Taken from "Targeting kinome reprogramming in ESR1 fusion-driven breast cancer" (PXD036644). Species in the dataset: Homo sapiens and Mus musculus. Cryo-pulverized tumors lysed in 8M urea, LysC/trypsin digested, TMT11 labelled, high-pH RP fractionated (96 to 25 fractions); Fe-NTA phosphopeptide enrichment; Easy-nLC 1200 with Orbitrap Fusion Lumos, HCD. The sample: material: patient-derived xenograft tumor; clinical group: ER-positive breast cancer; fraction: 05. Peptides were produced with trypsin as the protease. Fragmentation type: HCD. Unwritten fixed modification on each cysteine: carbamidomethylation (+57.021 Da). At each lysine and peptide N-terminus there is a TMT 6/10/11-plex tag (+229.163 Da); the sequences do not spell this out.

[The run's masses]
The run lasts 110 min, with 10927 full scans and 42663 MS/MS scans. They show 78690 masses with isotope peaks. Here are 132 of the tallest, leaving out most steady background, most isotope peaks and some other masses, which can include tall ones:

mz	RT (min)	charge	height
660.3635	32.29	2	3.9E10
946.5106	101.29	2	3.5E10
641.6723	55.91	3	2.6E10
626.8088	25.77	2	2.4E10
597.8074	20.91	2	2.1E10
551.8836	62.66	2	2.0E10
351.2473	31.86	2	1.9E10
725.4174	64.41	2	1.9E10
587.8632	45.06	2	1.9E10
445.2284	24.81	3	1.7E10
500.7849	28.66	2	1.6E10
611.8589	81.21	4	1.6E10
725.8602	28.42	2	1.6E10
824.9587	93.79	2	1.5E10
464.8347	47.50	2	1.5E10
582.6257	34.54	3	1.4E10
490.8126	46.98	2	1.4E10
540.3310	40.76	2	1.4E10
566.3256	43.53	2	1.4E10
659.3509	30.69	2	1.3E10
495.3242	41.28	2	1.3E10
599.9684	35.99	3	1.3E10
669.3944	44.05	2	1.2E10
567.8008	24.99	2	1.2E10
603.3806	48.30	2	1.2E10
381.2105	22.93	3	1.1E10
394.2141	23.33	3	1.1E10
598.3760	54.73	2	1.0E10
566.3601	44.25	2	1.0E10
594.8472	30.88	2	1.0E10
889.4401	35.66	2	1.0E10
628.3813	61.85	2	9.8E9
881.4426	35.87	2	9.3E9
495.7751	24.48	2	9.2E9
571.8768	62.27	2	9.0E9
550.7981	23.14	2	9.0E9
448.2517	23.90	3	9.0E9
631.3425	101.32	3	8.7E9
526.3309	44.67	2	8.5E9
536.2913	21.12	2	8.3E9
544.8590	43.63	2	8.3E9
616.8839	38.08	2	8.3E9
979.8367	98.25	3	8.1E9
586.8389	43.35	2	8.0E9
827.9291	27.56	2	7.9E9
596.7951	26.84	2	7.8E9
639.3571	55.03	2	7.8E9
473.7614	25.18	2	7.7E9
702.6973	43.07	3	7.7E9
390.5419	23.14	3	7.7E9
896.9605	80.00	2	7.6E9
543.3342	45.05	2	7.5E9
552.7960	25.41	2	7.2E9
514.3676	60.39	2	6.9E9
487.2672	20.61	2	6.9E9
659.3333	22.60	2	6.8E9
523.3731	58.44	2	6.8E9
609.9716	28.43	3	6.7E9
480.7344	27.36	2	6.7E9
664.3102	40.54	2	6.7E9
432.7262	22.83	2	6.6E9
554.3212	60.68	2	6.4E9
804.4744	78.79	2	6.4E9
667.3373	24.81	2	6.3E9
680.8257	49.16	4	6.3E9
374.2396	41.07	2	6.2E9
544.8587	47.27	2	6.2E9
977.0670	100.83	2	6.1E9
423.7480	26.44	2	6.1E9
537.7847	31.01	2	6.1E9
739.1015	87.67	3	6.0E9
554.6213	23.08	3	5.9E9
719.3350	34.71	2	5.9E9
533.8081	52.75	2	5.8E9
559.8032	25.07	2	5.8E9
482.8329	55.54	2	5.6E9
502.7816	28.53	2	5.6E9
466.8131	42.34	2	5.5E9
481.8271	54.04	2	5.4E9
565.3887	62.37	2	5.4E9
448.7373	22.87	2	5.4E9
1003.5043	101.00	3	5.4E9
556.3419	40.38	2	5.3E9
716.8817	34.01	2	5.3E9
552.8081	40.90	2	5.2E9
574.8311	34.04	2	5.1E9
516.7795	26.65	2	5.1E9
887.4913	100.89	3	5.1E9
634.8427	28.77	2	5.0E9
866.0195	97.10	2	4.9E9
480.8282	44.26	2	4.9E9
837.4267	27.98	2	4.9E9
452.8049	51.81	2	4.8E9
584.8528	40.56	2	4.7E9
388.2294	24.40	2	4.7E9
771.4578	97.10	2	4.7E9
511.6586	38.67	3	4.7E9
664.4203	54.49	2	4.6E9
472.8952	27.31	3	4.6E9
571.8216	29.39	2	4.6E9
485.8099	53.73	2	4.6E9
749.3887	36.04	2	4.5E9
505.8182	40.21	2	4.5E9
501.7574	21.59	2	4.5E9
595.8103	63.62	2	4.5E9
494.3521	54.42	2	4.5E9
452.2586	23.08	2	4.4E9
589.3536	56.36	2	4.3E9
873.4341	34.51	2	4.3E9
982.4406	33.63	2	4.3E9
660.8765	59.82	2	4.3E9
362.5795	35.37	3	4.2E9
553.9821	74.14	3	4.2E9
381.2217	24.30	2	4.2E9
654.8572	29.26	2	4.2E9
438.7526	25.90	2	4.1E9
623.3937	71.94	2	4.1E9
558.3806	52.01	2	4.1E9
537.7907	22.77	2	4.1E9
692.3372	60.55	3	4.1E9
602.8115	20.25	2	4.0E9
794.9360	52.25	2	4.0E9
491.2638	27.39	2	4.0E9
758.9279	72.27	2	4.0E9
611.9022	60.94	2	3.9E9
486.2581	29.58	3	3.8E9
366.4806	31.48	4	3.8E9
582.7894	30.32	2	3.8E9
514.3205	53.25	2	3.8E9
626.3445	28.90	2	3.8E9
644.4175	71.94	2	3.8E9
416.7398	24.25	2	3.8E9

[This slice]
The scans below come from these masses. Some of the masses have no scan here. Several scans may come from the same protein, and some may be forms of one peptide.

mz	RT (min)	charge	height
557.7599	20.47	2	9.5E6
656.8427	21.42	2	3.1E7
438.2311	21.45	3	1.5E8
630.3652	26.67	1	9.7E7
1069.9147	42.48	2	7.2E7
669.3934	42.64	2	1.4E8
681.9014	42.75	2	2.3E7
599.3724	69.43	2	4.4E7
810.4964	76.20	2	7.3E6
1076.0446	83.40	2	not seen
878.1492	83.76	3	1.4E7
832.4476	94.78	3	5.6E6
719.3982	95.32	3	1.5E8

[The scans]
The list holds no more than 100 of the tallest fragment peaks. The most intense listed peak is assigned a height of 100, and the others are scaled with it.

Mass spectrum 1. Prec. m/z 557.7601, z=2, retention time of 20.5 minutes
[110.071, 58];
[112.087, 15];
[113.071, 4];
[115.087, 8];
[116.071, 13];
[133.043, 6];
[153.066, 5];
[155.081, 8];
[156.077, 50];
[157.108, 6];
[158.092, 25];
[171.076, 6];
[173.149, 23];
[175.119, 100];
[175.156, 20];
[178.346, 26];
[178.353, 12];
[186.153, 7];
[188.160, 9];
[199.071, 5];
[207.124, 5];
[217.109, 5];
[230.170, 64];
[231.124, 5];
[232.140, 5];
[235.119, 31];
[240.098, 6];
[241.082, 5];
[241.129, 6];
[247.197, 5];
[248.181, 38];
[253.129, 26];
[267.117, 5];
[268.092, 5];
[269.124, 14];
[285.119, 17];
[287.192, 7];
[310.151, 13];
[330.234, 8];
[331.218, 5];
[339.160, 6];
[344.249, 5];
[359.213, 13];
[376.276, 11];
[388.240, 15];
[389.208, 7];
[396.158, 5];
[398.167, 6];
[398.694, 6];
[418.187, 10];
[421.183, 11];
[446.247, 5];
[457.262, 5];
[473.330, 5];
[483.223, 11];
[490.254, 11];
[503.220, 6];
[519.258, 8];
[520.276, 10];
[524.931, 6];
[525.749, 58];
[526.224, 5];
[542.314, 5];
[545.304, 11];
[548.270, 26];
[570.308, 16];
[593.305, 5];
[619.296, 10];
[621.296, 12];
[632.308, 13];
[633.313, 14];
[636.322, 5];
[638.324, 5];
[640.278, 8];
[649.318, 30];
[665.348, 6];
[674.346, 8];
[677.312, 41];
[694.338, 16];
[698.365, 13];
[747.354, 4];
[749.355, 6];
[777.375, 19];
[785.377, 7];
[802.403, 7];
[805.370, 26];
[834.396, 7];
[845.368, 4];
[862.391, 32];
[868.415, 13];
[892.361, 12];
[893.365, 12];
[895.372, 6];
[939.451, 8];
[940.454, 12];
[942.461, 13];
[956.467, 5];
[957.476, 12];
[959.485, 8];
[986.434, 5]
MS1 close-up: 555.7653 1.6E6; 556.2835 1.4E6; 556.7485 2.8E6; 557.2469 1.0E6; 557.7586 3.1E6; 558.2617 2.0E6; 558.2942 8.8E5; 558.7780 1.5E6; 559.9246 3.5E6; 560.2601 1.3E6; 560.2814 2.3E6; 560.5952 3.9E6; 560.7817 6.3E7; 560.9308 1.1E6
First choice: GTCEQGPH 99%
Source protein: Progranulin (GRN, P28799)
Peak assignments: 230.17 (tag ion); 110.07 (imm(H)); 156.08 (y1); 677.31 (b4); 862.39 (b6); 235.12 (y2-H2O); 649.32 (a4); 548.27 (b3); 805.37 (b5); 253.13 (y2); 777.38 (a5); 388.24 (b2); 310.15 (y3); 421.18 (y4-NH3); 520.28 (a3); 287.19 (b1); 834.40 (a6); 133.04 (imm(C(cam))); 845.37 (b6-NH3)

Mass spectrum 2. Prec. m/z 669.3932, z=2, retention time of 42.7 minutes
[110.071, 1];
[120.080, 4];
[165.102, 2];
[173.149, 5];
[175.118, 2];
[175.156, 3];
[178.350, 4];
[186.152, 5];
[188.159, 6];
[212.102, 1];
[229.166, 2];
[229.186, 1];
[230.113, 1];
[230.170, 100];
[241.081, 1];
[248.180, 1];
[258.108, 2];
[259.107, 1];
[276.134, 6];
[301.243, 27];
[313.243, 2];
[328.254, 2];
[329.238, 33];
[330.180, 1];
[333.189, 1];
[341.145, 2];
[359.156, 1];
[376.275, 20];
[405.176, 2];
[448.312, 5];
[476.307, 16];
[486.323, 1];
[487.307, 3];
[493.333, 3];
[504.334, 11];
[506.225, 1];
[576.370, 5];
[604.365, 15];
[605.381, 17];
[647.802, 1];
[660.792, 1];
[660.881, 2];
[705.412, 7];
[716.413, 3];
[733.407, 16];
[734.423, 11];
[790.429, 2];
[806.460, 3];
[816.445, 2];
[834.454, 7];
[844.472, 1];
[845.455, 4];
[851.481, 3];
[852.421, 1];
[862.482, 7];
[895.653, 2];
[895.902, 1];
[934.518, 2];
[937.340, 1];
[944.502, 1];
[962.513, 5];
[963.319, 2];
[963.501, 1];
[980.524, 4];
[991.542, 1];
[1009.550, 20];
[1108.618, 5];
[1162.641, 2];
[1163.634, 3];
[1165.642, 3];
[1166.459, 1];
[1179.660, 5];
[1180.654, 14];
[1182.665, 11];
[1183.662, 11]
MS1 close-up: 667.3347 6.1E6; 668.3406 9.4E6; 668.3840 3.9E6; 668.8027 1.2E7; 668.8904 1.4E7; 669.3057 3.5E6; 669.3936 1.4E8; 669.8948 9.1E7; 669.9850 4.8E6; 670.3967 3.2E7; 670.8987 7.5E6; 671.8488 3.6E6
First choice: VFQETQK 99%
Source protein: Small ribosomal subunit protein uS15m (MRPS15, P82914)
Peak assignments: 230.17 (tag ion); 329.24 (b1); 301.24 (a1); 376.28 (y1); 1009.55 (y6); 605.38 (y3); 733.41 (b4); 476.31 (b2); 604.37 (b3); 734.42 (y4); 504.33 (y2); 862.48 (y5); 705.41 (a4); 834.45 (b5); 276.13 (int. FQ); 576.37 (a3); 962.51 (b6); 448.31 (a2); 120.08 (imm(F)); 845.46 (y5-NH3); 487.31 (y2-NH3); 716.41 (y4-H2O); 806.46 (a5); 816.45 (b5-H2O); 934.52 (a6); 405.18 (int. FQE); 660.88 (parent-NH3++); 341.15 (int. QET-H2O); 258.11 (int. QE); 230.11 (int. TQ); 844.47 (y5-H2O); 212.10 (int. TQ-H2O); 359.16 (int. QET); 991.54 (y6-H2O); 486.32 (y2-H2O); 944.50 (b6-H2O); 506.23 (int. FQET)

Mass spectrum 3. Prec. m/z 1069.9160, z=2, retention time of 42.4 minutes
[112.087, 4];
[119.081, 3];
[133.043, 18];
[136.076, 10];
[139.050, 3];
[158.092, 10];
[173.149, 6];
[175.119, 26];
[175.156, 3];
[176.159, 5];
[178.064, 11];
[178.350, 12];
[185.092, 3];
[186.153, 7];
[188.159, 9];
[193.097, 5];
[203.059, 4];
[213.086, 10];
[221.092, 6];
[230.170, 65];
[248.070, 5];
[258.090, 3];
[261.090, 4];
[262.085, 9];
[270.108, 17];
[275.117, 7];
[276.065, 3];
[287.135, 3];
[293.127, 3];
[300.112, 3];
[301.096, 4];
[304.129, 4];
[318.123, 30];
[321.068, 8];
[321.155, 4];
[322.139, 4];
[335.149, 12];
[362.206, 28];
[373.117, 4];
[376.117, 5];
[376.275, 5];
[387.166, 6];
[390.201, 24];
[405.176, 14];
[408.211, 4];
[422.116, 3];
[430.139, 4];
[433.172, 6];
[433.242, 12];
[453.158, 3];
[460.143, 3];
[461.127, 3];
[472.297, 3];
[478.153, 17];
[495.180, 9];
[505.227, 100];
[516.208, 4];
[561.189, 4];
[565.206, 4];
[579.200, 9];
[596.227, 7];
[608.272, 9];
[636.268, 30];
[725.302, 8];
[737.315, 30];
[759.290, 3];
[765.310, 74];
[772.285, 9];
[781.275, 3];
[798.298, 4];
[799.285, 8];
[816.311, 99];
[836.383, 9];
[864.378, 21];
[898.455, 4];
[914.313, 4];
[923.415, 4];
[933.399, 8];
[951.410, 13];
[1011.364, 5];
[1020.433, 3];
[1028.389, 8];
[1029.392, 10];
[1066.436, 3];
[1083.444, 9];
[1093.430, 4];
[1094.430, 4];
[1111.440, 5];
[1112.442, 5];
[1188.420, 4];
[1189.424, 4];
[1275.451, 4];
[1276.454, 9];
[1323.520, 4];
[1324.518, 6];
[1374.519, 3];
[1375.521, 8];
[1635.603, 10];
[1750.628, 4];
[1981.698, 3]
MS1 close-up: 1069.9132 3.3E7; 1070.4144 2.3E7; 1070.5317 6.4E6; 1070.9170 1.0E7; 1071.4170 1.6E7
First choice: CDMEVSCPDGYTCCR 99%
Source protein: Progranulin (GRN, P28799)
Peak assignments: 505.23 (b2); 816.31 (y6); 765.31 (b4); 230.17 (tag ion); 318.12 (y2-NH3); 737.32 (a4); 636.27 (b3); 362.21 (a1); 175.12 (y1); 390.20 (b1); 864.38 (b5); 133.04 (imm(C(cam))); 478.15 (y3-NH3); 270.11 (int. PDG); 951.41 (b6); 335.15 (y2); 213.09 (int. PD); 158.09 (y1-NH3); 136.08 (imm(Y)); 608.27 (a3); 1083.44 (a7); 579.20 (y4-NH3); 262.09 (int. TC); 495.18 (y3); 836.38 (a5); 799.29 (y6-NH3); 321.07 (int. CC); 1028.39 (y8); 933.40 (b6-H2O); 596.23 (y4); 433.17 (int. PDGY); 221.09 (int. GY); 376.12 (int. DME); 1011.36 (y8-NH3); 1112.44 (b7 isotope); 248.07 (int. SC); 193.10 (int. GY-CO); 1111.44 (b7); 1094.43 (b7-H2O isotope); 1189.42 (y9 isotope); 1275.45 (y10); 261.09 (int. ME); 322.14 (int. GYT); 112.09 (imm(R-NH3)); 373.12 (int. CPD); 1188.42 (y9); 1093.43 (b7-H2O); 430.14 (int. CPDG); 914.31 (y7-NH3); 304.13 (int. GYT-H2O); 923.42 (a6); 798.30 (y6-H2O); 1323.52 (b9); 1374.52 (y11); 759.29 (y5); 258.09 (int. CP); 422.12 (int. TCC); 185.09 (int. PD-CO)

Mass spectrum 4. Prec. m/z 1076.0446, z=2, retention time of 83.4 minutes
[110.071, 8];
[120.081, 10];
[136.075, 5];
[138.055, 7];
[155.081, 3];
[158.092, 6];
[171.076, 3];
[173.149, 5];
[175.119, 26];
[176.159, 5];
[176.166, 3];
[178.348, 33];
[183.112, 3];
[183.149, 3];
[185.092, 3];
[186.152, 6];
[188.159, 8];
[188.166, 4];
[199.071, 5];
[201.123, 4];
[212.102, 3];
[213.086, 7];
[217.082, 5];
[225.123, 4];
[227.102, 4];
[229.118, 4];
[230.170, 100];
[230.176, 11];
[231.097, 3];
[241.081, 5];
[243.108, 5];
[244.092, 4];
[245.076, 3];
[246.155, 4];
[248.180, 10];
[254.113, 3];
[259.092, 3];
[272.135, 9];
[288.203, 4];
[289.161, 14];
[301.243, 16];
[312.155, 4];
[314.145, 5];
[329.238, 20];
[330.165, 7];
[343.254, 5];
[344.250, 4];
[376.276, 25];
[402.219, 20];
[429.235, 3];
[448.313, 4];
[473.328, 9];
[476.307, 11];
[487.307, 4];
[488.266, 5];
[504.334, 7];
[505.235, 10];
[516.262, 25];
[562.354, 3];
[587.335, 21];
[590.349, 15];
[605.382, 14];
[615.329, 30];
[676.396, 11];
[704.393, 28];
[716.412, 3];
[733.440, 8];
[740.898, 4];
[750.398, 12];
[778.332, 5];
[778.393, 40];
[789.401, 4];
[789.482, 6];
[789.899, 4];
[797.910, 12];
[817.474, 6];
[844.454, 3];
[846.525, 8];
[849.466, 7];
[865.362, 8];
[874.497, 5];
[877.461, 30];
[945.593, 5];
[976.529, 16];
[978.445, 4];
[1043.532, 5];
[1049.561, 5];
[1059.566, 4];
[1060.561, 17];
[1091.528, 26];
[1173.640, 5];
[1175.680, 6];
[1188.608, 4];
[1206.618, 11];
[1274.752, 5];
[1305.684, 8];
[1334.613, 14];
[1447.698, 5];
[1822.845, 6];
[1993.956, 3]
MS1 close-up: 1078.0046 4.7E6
First choice: VFNNIGADLLSGSESENR 99%
Source protein: SCY1-like protein 2 (Scyl2, Q8CFE4, Mus musculus)
Peak assignments: 230.17 (tag ion); 704.39 (b4); 175.12 (y1); 1091.53 (y10); 329.24 (b1); 1060.56 (b8); 301.24 (a1); 590.35 (b3); 289.16 (y2); 1334.61 (y13); 476.31 (b2); 676.40 (a4); 120.08 (imm(F)); 505.24 (y4); 272.14 (y2-NH3); 865.36 (y8); 817.47 (b5); 1822.85 (y17); 789.48 (a5); 158.09 (y1-NH3); 1043.53 (b8-NH3); 1173.64 (b9); 874.50 (b6); 1447.70 (y14); 778.33 (y7); 244.09 (int. GAD); 978.45 (y9); 448.31 (a2); 429.24 (int. DLLS); 562.35 (a3)

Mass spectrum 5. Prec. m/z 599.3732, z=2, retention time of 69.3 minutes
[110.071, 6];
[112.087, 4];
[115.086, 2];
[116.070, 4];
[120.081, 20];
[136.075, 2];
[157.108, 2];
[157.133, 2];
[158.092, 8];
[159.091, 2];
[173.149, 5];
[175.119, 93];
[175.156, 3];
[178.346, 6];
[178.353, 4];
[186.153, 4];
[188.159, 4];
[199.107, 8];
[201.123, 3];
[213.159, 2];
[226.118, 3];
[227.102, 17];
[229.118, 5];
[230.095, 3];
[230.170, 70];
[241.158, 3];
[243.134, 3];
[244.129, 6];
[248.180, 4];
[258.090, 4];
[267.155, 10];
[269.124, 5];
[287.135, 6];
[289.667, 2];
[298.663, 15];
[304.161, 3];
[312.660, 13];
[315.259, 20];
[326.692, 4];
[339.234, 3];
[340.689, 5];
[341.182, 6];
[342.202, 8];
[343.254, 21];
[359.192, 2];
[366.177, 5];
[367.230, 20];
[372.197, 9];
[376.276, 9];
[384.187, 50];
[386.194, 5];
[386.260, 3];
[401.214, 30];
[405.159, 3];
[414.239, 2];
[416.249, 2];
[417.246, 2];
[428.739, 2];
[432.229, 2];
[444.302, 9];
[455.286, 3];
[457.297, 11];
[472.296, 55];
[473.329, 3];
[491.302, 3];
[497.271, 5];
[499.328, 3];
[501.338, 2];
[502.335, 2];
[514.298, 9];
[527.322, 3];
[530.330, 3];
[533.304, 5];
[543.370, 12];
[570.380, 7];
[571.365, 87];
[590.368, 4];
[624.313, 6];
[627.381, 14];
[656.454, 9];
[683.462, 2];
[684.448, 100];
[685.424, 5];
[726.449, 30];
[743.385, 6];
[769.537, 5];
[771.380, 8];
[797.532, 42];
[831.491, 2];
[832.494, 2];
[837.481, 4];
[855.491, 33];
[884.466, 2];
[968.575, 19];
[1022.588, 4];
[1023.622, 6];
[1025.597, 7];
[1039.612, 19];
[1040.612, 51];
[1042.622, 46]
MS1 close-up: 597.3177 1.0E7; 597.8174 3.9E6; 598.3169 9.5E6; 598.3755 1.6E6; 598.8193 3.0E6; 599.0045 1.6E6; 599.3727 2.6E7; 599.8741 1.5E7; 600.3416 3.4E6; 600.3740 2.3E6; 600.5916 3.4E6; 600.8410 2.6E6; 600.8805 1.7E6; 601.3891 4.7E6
First choice: LEVIIPER 99%
Source protein: Ubiquitin-conjugating enzyme E2 T (UBE2T, Q9NPD8)
Peak assignments: 684.45 (b4); 175.12 (y1); 571.37 (b3); 230.17 (tag ion); 472.30 (b2); 384.19 (y3-NH3); 797.53 (b5); 855.49 (y7); 726.45 (y6); 401.21 (y3); 343.25 (b1); 315.26 (a1); 227.10 (int. PE); 627.38 (y5); 543.37 (a3); 514.30 (y4); 656.45 (a4); 444.30 (a2); 199.11 (int. PE-CO); 342.20 (int. EVI); 158.09 (y1-NH3); 1023.62 (b7); 287.14 (y2-NH3); 769.54 (a5); 497.27 (y4-NH3); 229.12 (int. EV); 112.09 (imm(R-NH3)); 837.48 (y7-H2O); 590.37 (parent-H2O++); 455.29 (int. EVII); 304.16 (y2); 201.12 (int. EV-CO); 157.11 (y1-H2O); 213.16 (int. VI)

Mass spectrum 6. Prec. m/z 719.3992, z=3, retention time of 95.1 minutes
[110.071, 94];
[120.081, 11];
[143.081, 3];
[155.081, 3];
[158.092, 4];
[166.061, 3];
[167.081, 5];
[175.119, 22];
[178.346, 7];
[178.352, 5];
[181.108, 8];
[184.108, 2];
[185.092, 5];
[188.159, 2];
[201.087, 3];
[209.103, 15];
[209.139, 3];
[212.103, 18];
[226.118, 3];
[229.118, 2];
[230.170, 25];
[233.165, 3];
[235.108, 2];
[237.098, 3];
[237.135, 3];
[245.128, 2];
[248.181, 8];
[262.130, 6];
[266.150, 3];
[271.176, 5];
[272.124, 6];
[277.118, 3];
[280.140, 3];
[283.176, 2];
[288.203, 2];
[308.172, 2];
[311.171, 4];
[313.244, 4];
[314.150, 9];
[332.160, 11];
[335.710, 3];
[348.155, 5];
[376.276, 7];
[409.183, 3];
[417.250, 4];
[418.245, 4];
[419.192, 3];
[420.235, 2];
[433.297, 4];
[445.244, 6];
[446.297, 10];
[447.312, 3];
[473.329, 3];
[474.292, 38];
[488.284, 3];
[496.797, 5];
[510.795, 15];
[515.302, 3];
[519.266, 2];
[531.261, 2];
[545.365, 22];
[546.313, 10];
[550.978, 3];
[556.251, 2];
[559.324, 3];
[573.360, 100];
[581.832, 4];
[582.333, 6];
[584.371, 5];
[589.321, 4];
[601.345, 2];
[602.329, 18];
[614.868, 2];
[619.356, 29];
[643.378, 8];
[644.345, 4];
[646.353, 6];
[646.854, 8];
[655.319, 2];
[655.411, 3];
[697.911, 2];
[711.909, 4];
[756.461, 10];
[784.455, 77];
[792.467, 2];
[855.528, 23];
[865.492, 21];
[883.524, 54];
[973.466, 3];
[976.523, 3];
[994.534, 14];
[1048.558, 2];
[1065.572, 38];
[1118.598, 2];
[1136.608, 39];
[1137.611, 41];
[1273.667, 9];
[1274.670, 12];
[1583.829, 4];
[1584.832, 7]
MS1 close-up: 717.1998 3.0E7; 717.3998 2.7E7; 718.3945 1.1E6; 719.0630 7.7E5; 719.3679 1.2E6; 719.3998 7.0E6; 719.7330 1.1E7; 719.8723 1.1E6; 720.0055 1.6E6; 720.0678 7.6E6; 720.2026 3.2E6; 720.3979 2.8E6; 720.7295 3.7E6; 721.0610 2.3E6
First choice: PFVPNVHAAEFVPSFLR 99%
Source protein: Eukaryotic peptide chain release factor GTP-binding subunit ERF3A (Gspt1, Q8R050, Mus musculus) (or a close relative)
Peak assignments: 573.36 (b3); 110.07 (imm(H)); 784.46 (b5); 883.52 (b6); 1137.61 (y10 isotope); 1136.61 (y10); 1065.57 (y9); 474.29 (b2); 619.36 (y5); 230.17 (tag ion); 855.53 (a6); 545.37 (a3); 175.12 (y1); 865.49 (y7); 602.33 (y5-NH3); 212.10 (int. PN); 209.10 (int. HA); 510.80 (b7++); 994.53 (y8); 1274.67 (b10-NH3); 120.08 (imm(F)); 332.16 (int. PSF); 546.31 (b8++); 446.30 (a2); 756.46 (a5); 1273.67 (y11); 314.15 (int. PSF-H2O); 646.85 (b10++ isotope); 181.11 (int. HA-CO); 1584.83 (y14 isotope); 646.35 (b10++); 272.12 (int. AAE); 445.24 (int. PSFL); 582.33 (b9++ isotope); 348.16 (int. AEF); 167.08 (int. PS-H2O); 271.18 (y2-NH3); 185.09 (int. PS); 581.83 (b9++); 311.17 (int. VPN); 418.25 (y3-NH3); 1583.83 (y14); 158.09 (y1-NH3); 237.14 (int. VH); 201.09 (int. AE); 419.19 (int. AAEF); 143.08 (int. AA); 976.52 (y8-H2O); 209.14 (int. VH-CO); 409.18 (int. HAAE); 277.12 (int. EF); 280.14 (int. HAA); 519.27 (int. PNVHA); 288.20 (y2); 1118.60 (y10-H2O); 308.17 (int. VHA); 184.11 (int. PN-CO); 601.35 (y5-H2O); 235.11 (int. SF)

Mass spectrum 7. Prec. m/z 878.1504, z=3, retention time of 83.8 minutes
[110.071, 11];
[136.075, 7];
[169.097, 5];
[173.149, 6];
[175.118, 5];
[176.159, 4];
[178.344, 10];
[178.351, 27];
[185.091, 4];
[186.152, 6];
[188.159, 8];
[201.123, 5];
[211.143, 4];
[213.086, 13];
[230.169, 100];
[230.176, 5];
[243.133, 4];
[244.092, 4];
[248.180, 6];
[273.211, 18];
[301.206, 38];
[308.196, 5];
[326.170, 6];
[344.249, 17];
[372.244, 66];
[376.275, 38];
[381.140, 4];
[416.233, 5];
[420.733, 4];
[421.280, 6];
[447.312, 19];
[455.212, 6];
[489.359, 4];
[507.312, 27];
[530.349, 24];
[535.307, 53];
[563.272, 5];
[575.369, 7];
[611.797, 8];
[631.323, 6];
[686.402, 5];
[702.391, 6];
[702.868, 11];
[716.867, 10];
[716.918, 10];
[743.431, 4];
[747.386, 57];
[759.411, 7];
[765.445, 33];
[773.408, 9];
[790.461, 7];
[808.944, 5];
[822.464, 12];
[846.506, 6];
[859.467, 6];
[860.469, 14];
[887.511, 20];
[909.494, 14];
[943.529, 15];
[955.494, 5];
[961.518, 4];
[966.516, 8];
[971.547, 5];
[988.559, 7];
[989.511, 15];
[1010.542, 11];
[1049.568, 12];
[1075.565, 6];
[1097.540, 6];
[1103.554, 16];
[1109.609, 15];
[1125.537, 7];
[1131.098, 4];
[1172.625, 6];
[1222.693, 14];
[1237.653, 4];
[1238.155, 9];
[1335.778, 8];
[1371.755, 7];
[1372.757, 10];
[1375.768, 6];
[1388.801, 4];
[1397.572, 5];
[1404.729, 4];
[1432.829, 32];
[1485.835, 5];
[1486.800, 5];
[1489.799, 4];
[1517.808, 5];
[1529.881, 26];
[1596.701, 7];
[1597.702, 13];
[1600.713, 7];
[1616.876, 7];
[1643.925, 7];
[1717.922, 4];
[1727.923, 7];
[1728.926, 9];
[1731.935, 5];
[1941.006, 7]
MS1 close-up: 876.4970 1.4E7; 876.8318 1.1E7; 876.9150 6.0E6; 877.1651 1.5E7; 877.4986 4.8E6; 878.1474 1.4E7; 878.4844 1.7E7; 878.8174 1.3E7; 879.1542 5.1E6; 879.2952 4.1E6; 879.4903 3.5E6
First choice: no peptide assigned

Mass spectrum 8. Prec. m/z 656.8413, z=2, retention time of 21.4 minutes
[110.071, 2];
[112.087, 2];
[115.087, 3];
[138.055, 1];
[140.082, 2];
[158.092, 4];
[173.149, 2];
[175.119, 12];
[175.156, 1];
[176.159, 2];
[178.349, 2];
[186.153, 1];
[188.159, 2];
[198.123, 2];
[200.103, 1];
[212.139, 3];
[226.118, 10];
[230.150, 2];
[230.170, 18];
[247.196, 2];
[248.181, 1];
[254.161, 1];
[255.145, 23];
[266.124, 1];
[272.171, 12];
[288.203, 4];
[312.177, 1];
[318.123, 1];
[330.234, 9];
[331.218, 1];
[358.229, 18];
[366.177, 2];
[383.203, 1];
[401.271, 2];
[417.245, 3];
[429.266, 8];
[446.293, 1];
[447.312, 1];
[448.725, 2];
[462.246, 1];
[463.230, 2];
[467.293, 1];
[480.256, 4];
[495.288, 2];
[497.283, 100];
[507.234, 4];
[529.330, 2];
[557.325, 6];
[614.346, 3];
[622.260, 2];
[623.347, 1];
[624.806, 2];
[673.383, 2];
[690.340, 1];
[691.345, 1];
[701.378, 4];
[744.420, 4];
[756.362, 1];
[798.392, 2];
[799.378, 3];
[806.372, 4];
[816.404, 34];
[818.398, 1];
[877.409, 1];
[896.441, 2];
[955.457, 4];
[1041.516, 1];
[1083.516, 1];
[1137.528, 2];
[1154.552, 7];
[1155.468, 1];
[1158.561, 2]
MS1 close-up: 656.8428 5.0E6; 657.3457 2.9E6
First choice: QAQGSDPQPR 99%
Source protein: Sphingomyelin phosphodiesterase 4 (Smpd4, Q6ZPR5, Mus musculus)
Peak assignments: 497.28 (y4); 816.40 (b6); 255.15 (y2-NH3); 230.17 (tag ion); 358.23 (b1); 272.17 (y2); 175.12 (y1); 226.12 (int. PQ); 330.23 (a1); 429.27 (b2); 557.33 (b3); 955.46 (y9); 158.09 (y1-NH3); 701.38 (b5); 480.26 (y4-NH3); 799.38 (b6-NH3); 614.35 (b4); 401.27 (a2); 529.33 (a3); 673.38 (a5); 798.39 (b6-H2O); 198.12 (int. PQ-CO); 112.09 (imm(R-NH3)); 383.20 (y3-NH3); 1041.52 (b8); 200.10 (int. AQ); 756.36 (y7); 254.16 (y2-H2O)

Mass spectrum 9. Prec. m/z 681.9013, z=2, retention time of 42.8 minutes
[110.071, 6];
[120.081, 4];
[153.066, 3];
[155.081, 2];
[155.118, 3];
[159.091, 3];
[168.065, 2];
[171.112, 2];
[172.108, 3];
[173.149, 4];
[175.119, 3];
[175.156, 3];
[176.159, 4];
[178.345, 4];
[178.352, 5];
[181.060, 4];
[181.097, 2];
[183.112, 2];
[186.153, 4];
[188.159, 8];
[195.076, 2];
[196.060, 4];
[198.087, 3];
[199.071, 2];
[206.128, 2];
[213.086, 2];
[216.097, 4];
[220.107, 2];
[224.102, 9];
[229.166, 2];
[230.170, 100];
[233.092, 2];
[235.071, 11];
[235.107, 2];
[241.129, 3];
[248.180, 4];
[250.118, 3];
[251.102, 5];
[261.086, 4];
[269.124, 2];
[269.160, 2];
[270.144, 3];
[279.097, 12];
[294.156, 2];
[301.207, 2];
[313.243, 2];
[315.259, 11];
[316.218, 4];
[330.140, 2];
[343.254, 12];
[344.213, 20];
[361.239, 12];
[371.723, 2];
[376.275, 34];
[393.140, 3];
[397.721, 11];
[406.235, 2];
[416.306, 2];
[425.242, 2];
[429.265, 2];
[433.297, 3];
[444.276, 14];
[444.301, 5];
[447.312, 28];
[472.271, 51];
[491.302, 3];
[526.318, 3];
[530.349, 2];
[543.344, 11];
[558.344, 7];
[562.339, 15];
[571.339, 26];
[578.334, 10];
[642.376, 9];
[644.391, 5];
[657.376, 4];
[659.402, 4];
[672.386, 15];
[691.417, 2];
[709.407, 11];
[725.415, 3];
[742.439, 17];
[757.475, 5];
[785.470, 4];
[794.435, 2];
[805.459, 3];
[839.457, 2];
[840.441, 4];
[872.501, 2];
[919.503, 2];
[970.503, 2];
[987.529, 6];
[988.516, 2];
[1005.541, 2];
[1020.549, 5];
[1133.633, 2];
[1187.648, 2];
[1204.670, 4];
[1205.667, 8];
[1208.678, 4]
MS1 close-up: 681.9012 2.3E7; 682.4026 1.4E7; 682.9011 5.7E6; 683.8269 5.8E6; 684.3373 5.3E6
First choice: LTNNISDK 99%
Source protein: T-box transcription factor TBX3 (TBX3, O15119) (or a close relative)
Peak assignments: 230.17 (tag ion); 376.28 (y1); 672.39 (b4); 343.25 (b1); 315.26 (a1); 578.33 (y3); 558.34 (b3); 987.53 (b7); 1020.55 (y7); 644.39 (a4); 444.30 (b2); 757.48 (a5); 785.47 (b5); 491.30 (y2); 805.46 (y5); 919.50 (y6); 872.50 (b6); 691.42 (y4); 530.35 (a3); 416.31 (a2); 970.50 (b7-NH3)

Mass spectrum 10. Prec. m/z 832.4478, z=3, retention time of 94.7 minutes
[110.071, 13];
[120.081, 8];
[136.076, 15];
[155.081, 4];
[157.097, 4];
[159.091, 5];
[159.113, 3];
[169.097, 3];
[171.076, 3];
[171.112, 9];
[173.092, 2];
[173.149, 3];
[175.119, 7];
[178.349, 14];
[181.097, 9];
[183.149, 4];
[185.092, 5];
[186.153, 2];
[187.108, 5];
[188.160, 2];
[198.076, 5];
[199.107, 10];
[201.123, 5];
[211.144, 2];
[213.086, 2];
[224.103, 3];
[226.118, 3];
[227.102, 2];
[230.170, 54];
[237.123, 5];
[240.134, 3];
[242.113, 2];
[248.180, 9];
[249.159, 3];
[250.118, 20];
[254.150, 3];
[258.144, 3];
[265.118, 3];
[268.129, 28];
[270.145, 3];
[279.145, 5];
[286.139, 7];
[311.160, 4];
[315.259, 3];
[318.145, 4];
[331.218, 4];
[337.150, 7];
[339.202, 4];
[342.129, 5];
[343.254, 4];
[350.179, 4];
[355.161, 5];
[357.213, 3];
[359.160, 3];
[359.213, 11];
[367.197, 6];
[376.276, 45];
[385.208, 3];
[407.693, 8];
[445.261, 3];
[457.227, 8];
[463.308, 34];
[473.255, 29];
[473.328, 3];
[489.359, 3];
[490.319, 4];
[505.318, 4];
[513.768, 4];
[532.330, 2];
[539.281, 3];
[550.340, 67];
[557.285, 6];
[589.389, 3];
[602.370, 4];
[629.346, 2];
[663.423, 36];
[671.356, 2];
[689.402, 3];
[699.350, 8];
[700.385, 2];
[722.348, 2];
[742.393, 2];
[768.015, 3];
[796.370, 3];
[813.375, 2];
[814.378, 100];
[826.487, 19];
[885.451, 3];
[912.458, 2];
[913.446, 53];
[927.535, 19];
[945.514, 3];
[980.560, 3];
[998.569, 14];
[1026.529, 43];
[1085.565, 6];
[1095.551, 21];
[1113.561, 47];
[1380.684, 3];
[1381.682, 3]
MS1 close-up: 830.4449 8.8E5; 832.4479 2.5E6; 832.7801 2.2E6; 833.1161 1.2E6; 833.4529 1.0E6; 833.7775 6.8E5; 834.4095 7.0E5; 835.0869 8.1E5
First choice: ENPEDVLSPTSVATYLSSK 99%
Source protein: CDK5 regulatory subunit-associated protein 2 (CDK5RAP2, Q96SN8)
Peak assignments: 814.38 (b5); 550.34 (y3); 230.17 (tag ion); 913.45 (b6); 1113.56 (b8); 376.28 (y1); 1026.53 (b7); 663.42 (y4); 463.31 (y2); 473.26 (b2); 268.13 (int. SPT-H2O); 1095.55 (b8-H2O); 927.54 (y6); 826.49 (y5); 136.08 (imm(Y)); 998.57 (y7); 359.21 (b1); 199.11 (int. PT); 181.10 (int. PT-H2O); 171.11 (int. VA); 699.35 (b4); 457.23 (int. EDVL); 286.14 (int. SPT); 1085.57 (a8); 342.13 (int. PED); 187.11 (int. SV); 185.09 (int. SP); 201.12 (int. LS); 237.12 (int. TY-CO); 157.10 (int. SP-CO); 155.08 (int. AT-H2O); 331.22 (a1); 980.56 (y7-H2O); 159.11 (int. SV-CO); 885.45 (a6); 258.14 (int. SVA); 1381.68 (b11-H2O isotope); 265.12 (int. TY); 445.26 (a2); 1380.68 (b11-H2O); 796.37 (b5-H2O); 169.10 (int. SV-H2O); 385.21 (int. PTSV); 240.13 (int. SVA-H2O); 227.10 (int. PE); 532.33 (y3-H2O); 173.09 (int. AT); 671.36 (a4)

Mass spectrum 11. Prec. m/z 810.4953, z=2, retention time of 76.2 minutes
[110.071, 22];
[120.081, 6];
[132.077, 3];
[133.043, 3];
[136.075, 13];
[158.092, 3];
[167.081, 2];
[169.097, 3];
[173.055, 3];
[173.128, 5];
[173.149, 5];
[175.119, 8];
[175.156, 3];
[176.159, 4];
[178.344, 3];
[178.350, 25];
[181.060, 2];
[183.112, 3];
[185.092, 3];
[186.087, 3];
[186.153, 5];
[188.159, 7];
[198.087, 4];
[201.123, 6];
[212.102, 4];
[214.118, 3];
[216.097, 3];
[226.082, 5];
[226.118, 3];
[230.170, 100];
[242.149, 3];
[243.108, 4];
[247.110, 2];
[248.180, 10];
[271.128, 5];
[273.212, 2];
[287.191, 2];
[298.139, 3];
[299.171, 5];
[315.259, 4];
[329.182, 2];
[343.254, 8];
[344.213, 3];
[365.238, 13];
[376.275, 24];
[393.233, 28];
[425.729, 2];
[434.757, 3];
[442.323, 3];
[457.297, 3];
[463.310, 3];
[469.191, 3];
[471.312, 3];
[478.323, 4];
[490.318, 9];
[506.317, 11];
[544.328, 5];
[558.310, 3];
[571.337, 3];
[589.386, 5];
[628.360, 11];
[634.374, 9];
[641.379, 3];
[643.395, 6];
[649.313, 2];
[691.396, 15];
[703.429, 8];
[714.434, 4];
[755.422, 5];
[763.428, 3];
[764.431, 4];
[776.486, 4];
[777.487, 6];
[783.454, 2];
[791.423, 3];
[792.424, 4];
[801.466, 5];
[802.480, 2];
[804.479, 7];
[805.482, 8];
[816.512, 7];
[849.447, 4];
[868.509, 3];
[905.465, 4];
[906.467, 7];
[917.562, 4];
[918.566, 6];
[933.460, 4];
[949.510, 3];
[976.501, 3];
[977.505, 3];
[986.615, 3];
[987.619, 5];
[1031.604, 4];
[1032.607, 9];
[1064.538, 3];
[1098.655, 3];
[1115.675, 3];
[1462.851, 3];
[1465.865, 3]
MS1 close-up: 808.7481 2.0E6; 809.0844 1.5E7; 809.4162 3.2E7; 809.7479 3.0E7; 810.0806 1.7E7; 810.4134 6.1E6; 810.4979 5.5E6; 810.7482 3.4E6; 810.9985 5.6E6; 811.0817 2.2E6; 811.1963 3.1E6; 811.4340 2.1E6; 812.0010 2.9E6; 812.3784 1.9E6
First choice: YIQGILNVNK 99%
Source protein: DIS3-like exonuclease 1 (DIS3L, Q8TF46)
Peak assignments: 230.17 (tag ion); 393.23 (b1); 376.28 (y1); 691.40 (b4); 136.08 (imm(Y)); 365.24 (a1); 506.32 (b2); 490.32 (y2); 634.37 (b3); 703.43 (y4); 804.48 (b5); 816.51 (y5); 299.17 (int. IQG); 589.39 (y3); 776.49 (a5); 478.32 (a2); 917.56 (b6); 1031.60 (b7); 986.62 (y7)

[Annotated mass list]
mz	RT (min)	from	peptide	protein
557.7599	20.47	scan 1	GTCEQGPH	GRN
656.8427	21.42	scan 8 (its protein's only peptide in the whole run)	QAQGSDPQPR	Smpd4 (rests on one peptide)
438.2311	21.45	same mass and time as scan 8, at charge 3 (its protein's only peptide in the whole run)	QAQGSDPQPR	Smpd4 (rests on one peptide)
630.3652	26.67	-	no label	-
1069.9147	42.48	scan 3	CDMEVSCPDGYTCCR	GRN
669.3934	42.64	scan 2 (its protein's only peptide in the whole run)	VFQETQK	MRPS15 (rests on one peptide)
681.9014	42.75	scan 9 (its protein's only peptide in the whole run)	LTNNISDK	TBX3 (or a close relative) (rests on one peptide)
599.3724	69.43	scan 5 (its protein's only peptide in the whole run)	LEVIIPER	UBE2T (rests on one peptide)
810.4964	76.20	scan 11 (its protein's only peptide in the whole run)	YIQGILNVNK	DIS3L (rests on one peptide)
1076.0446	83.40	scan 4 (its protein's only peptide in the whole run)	VFNNIGADLLSGSESENR	Scyl2 (rests on one peptide)
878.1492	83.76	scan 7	no label	-
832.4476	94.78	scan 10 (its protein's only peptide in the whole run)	ENPEDVLSPTSVATYLSSK	CDK5RAP2 (rests on one peptide)
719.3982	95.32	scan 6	PFVPNVHAAEFVPSFLR	Gspt1 (or a close relative)

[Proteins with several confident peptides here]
- Scans 1 and 3: 2 peptides of Progranulin (GRN, P28799). These scans cover residues 284-298 and 333-340 of its 593 residues.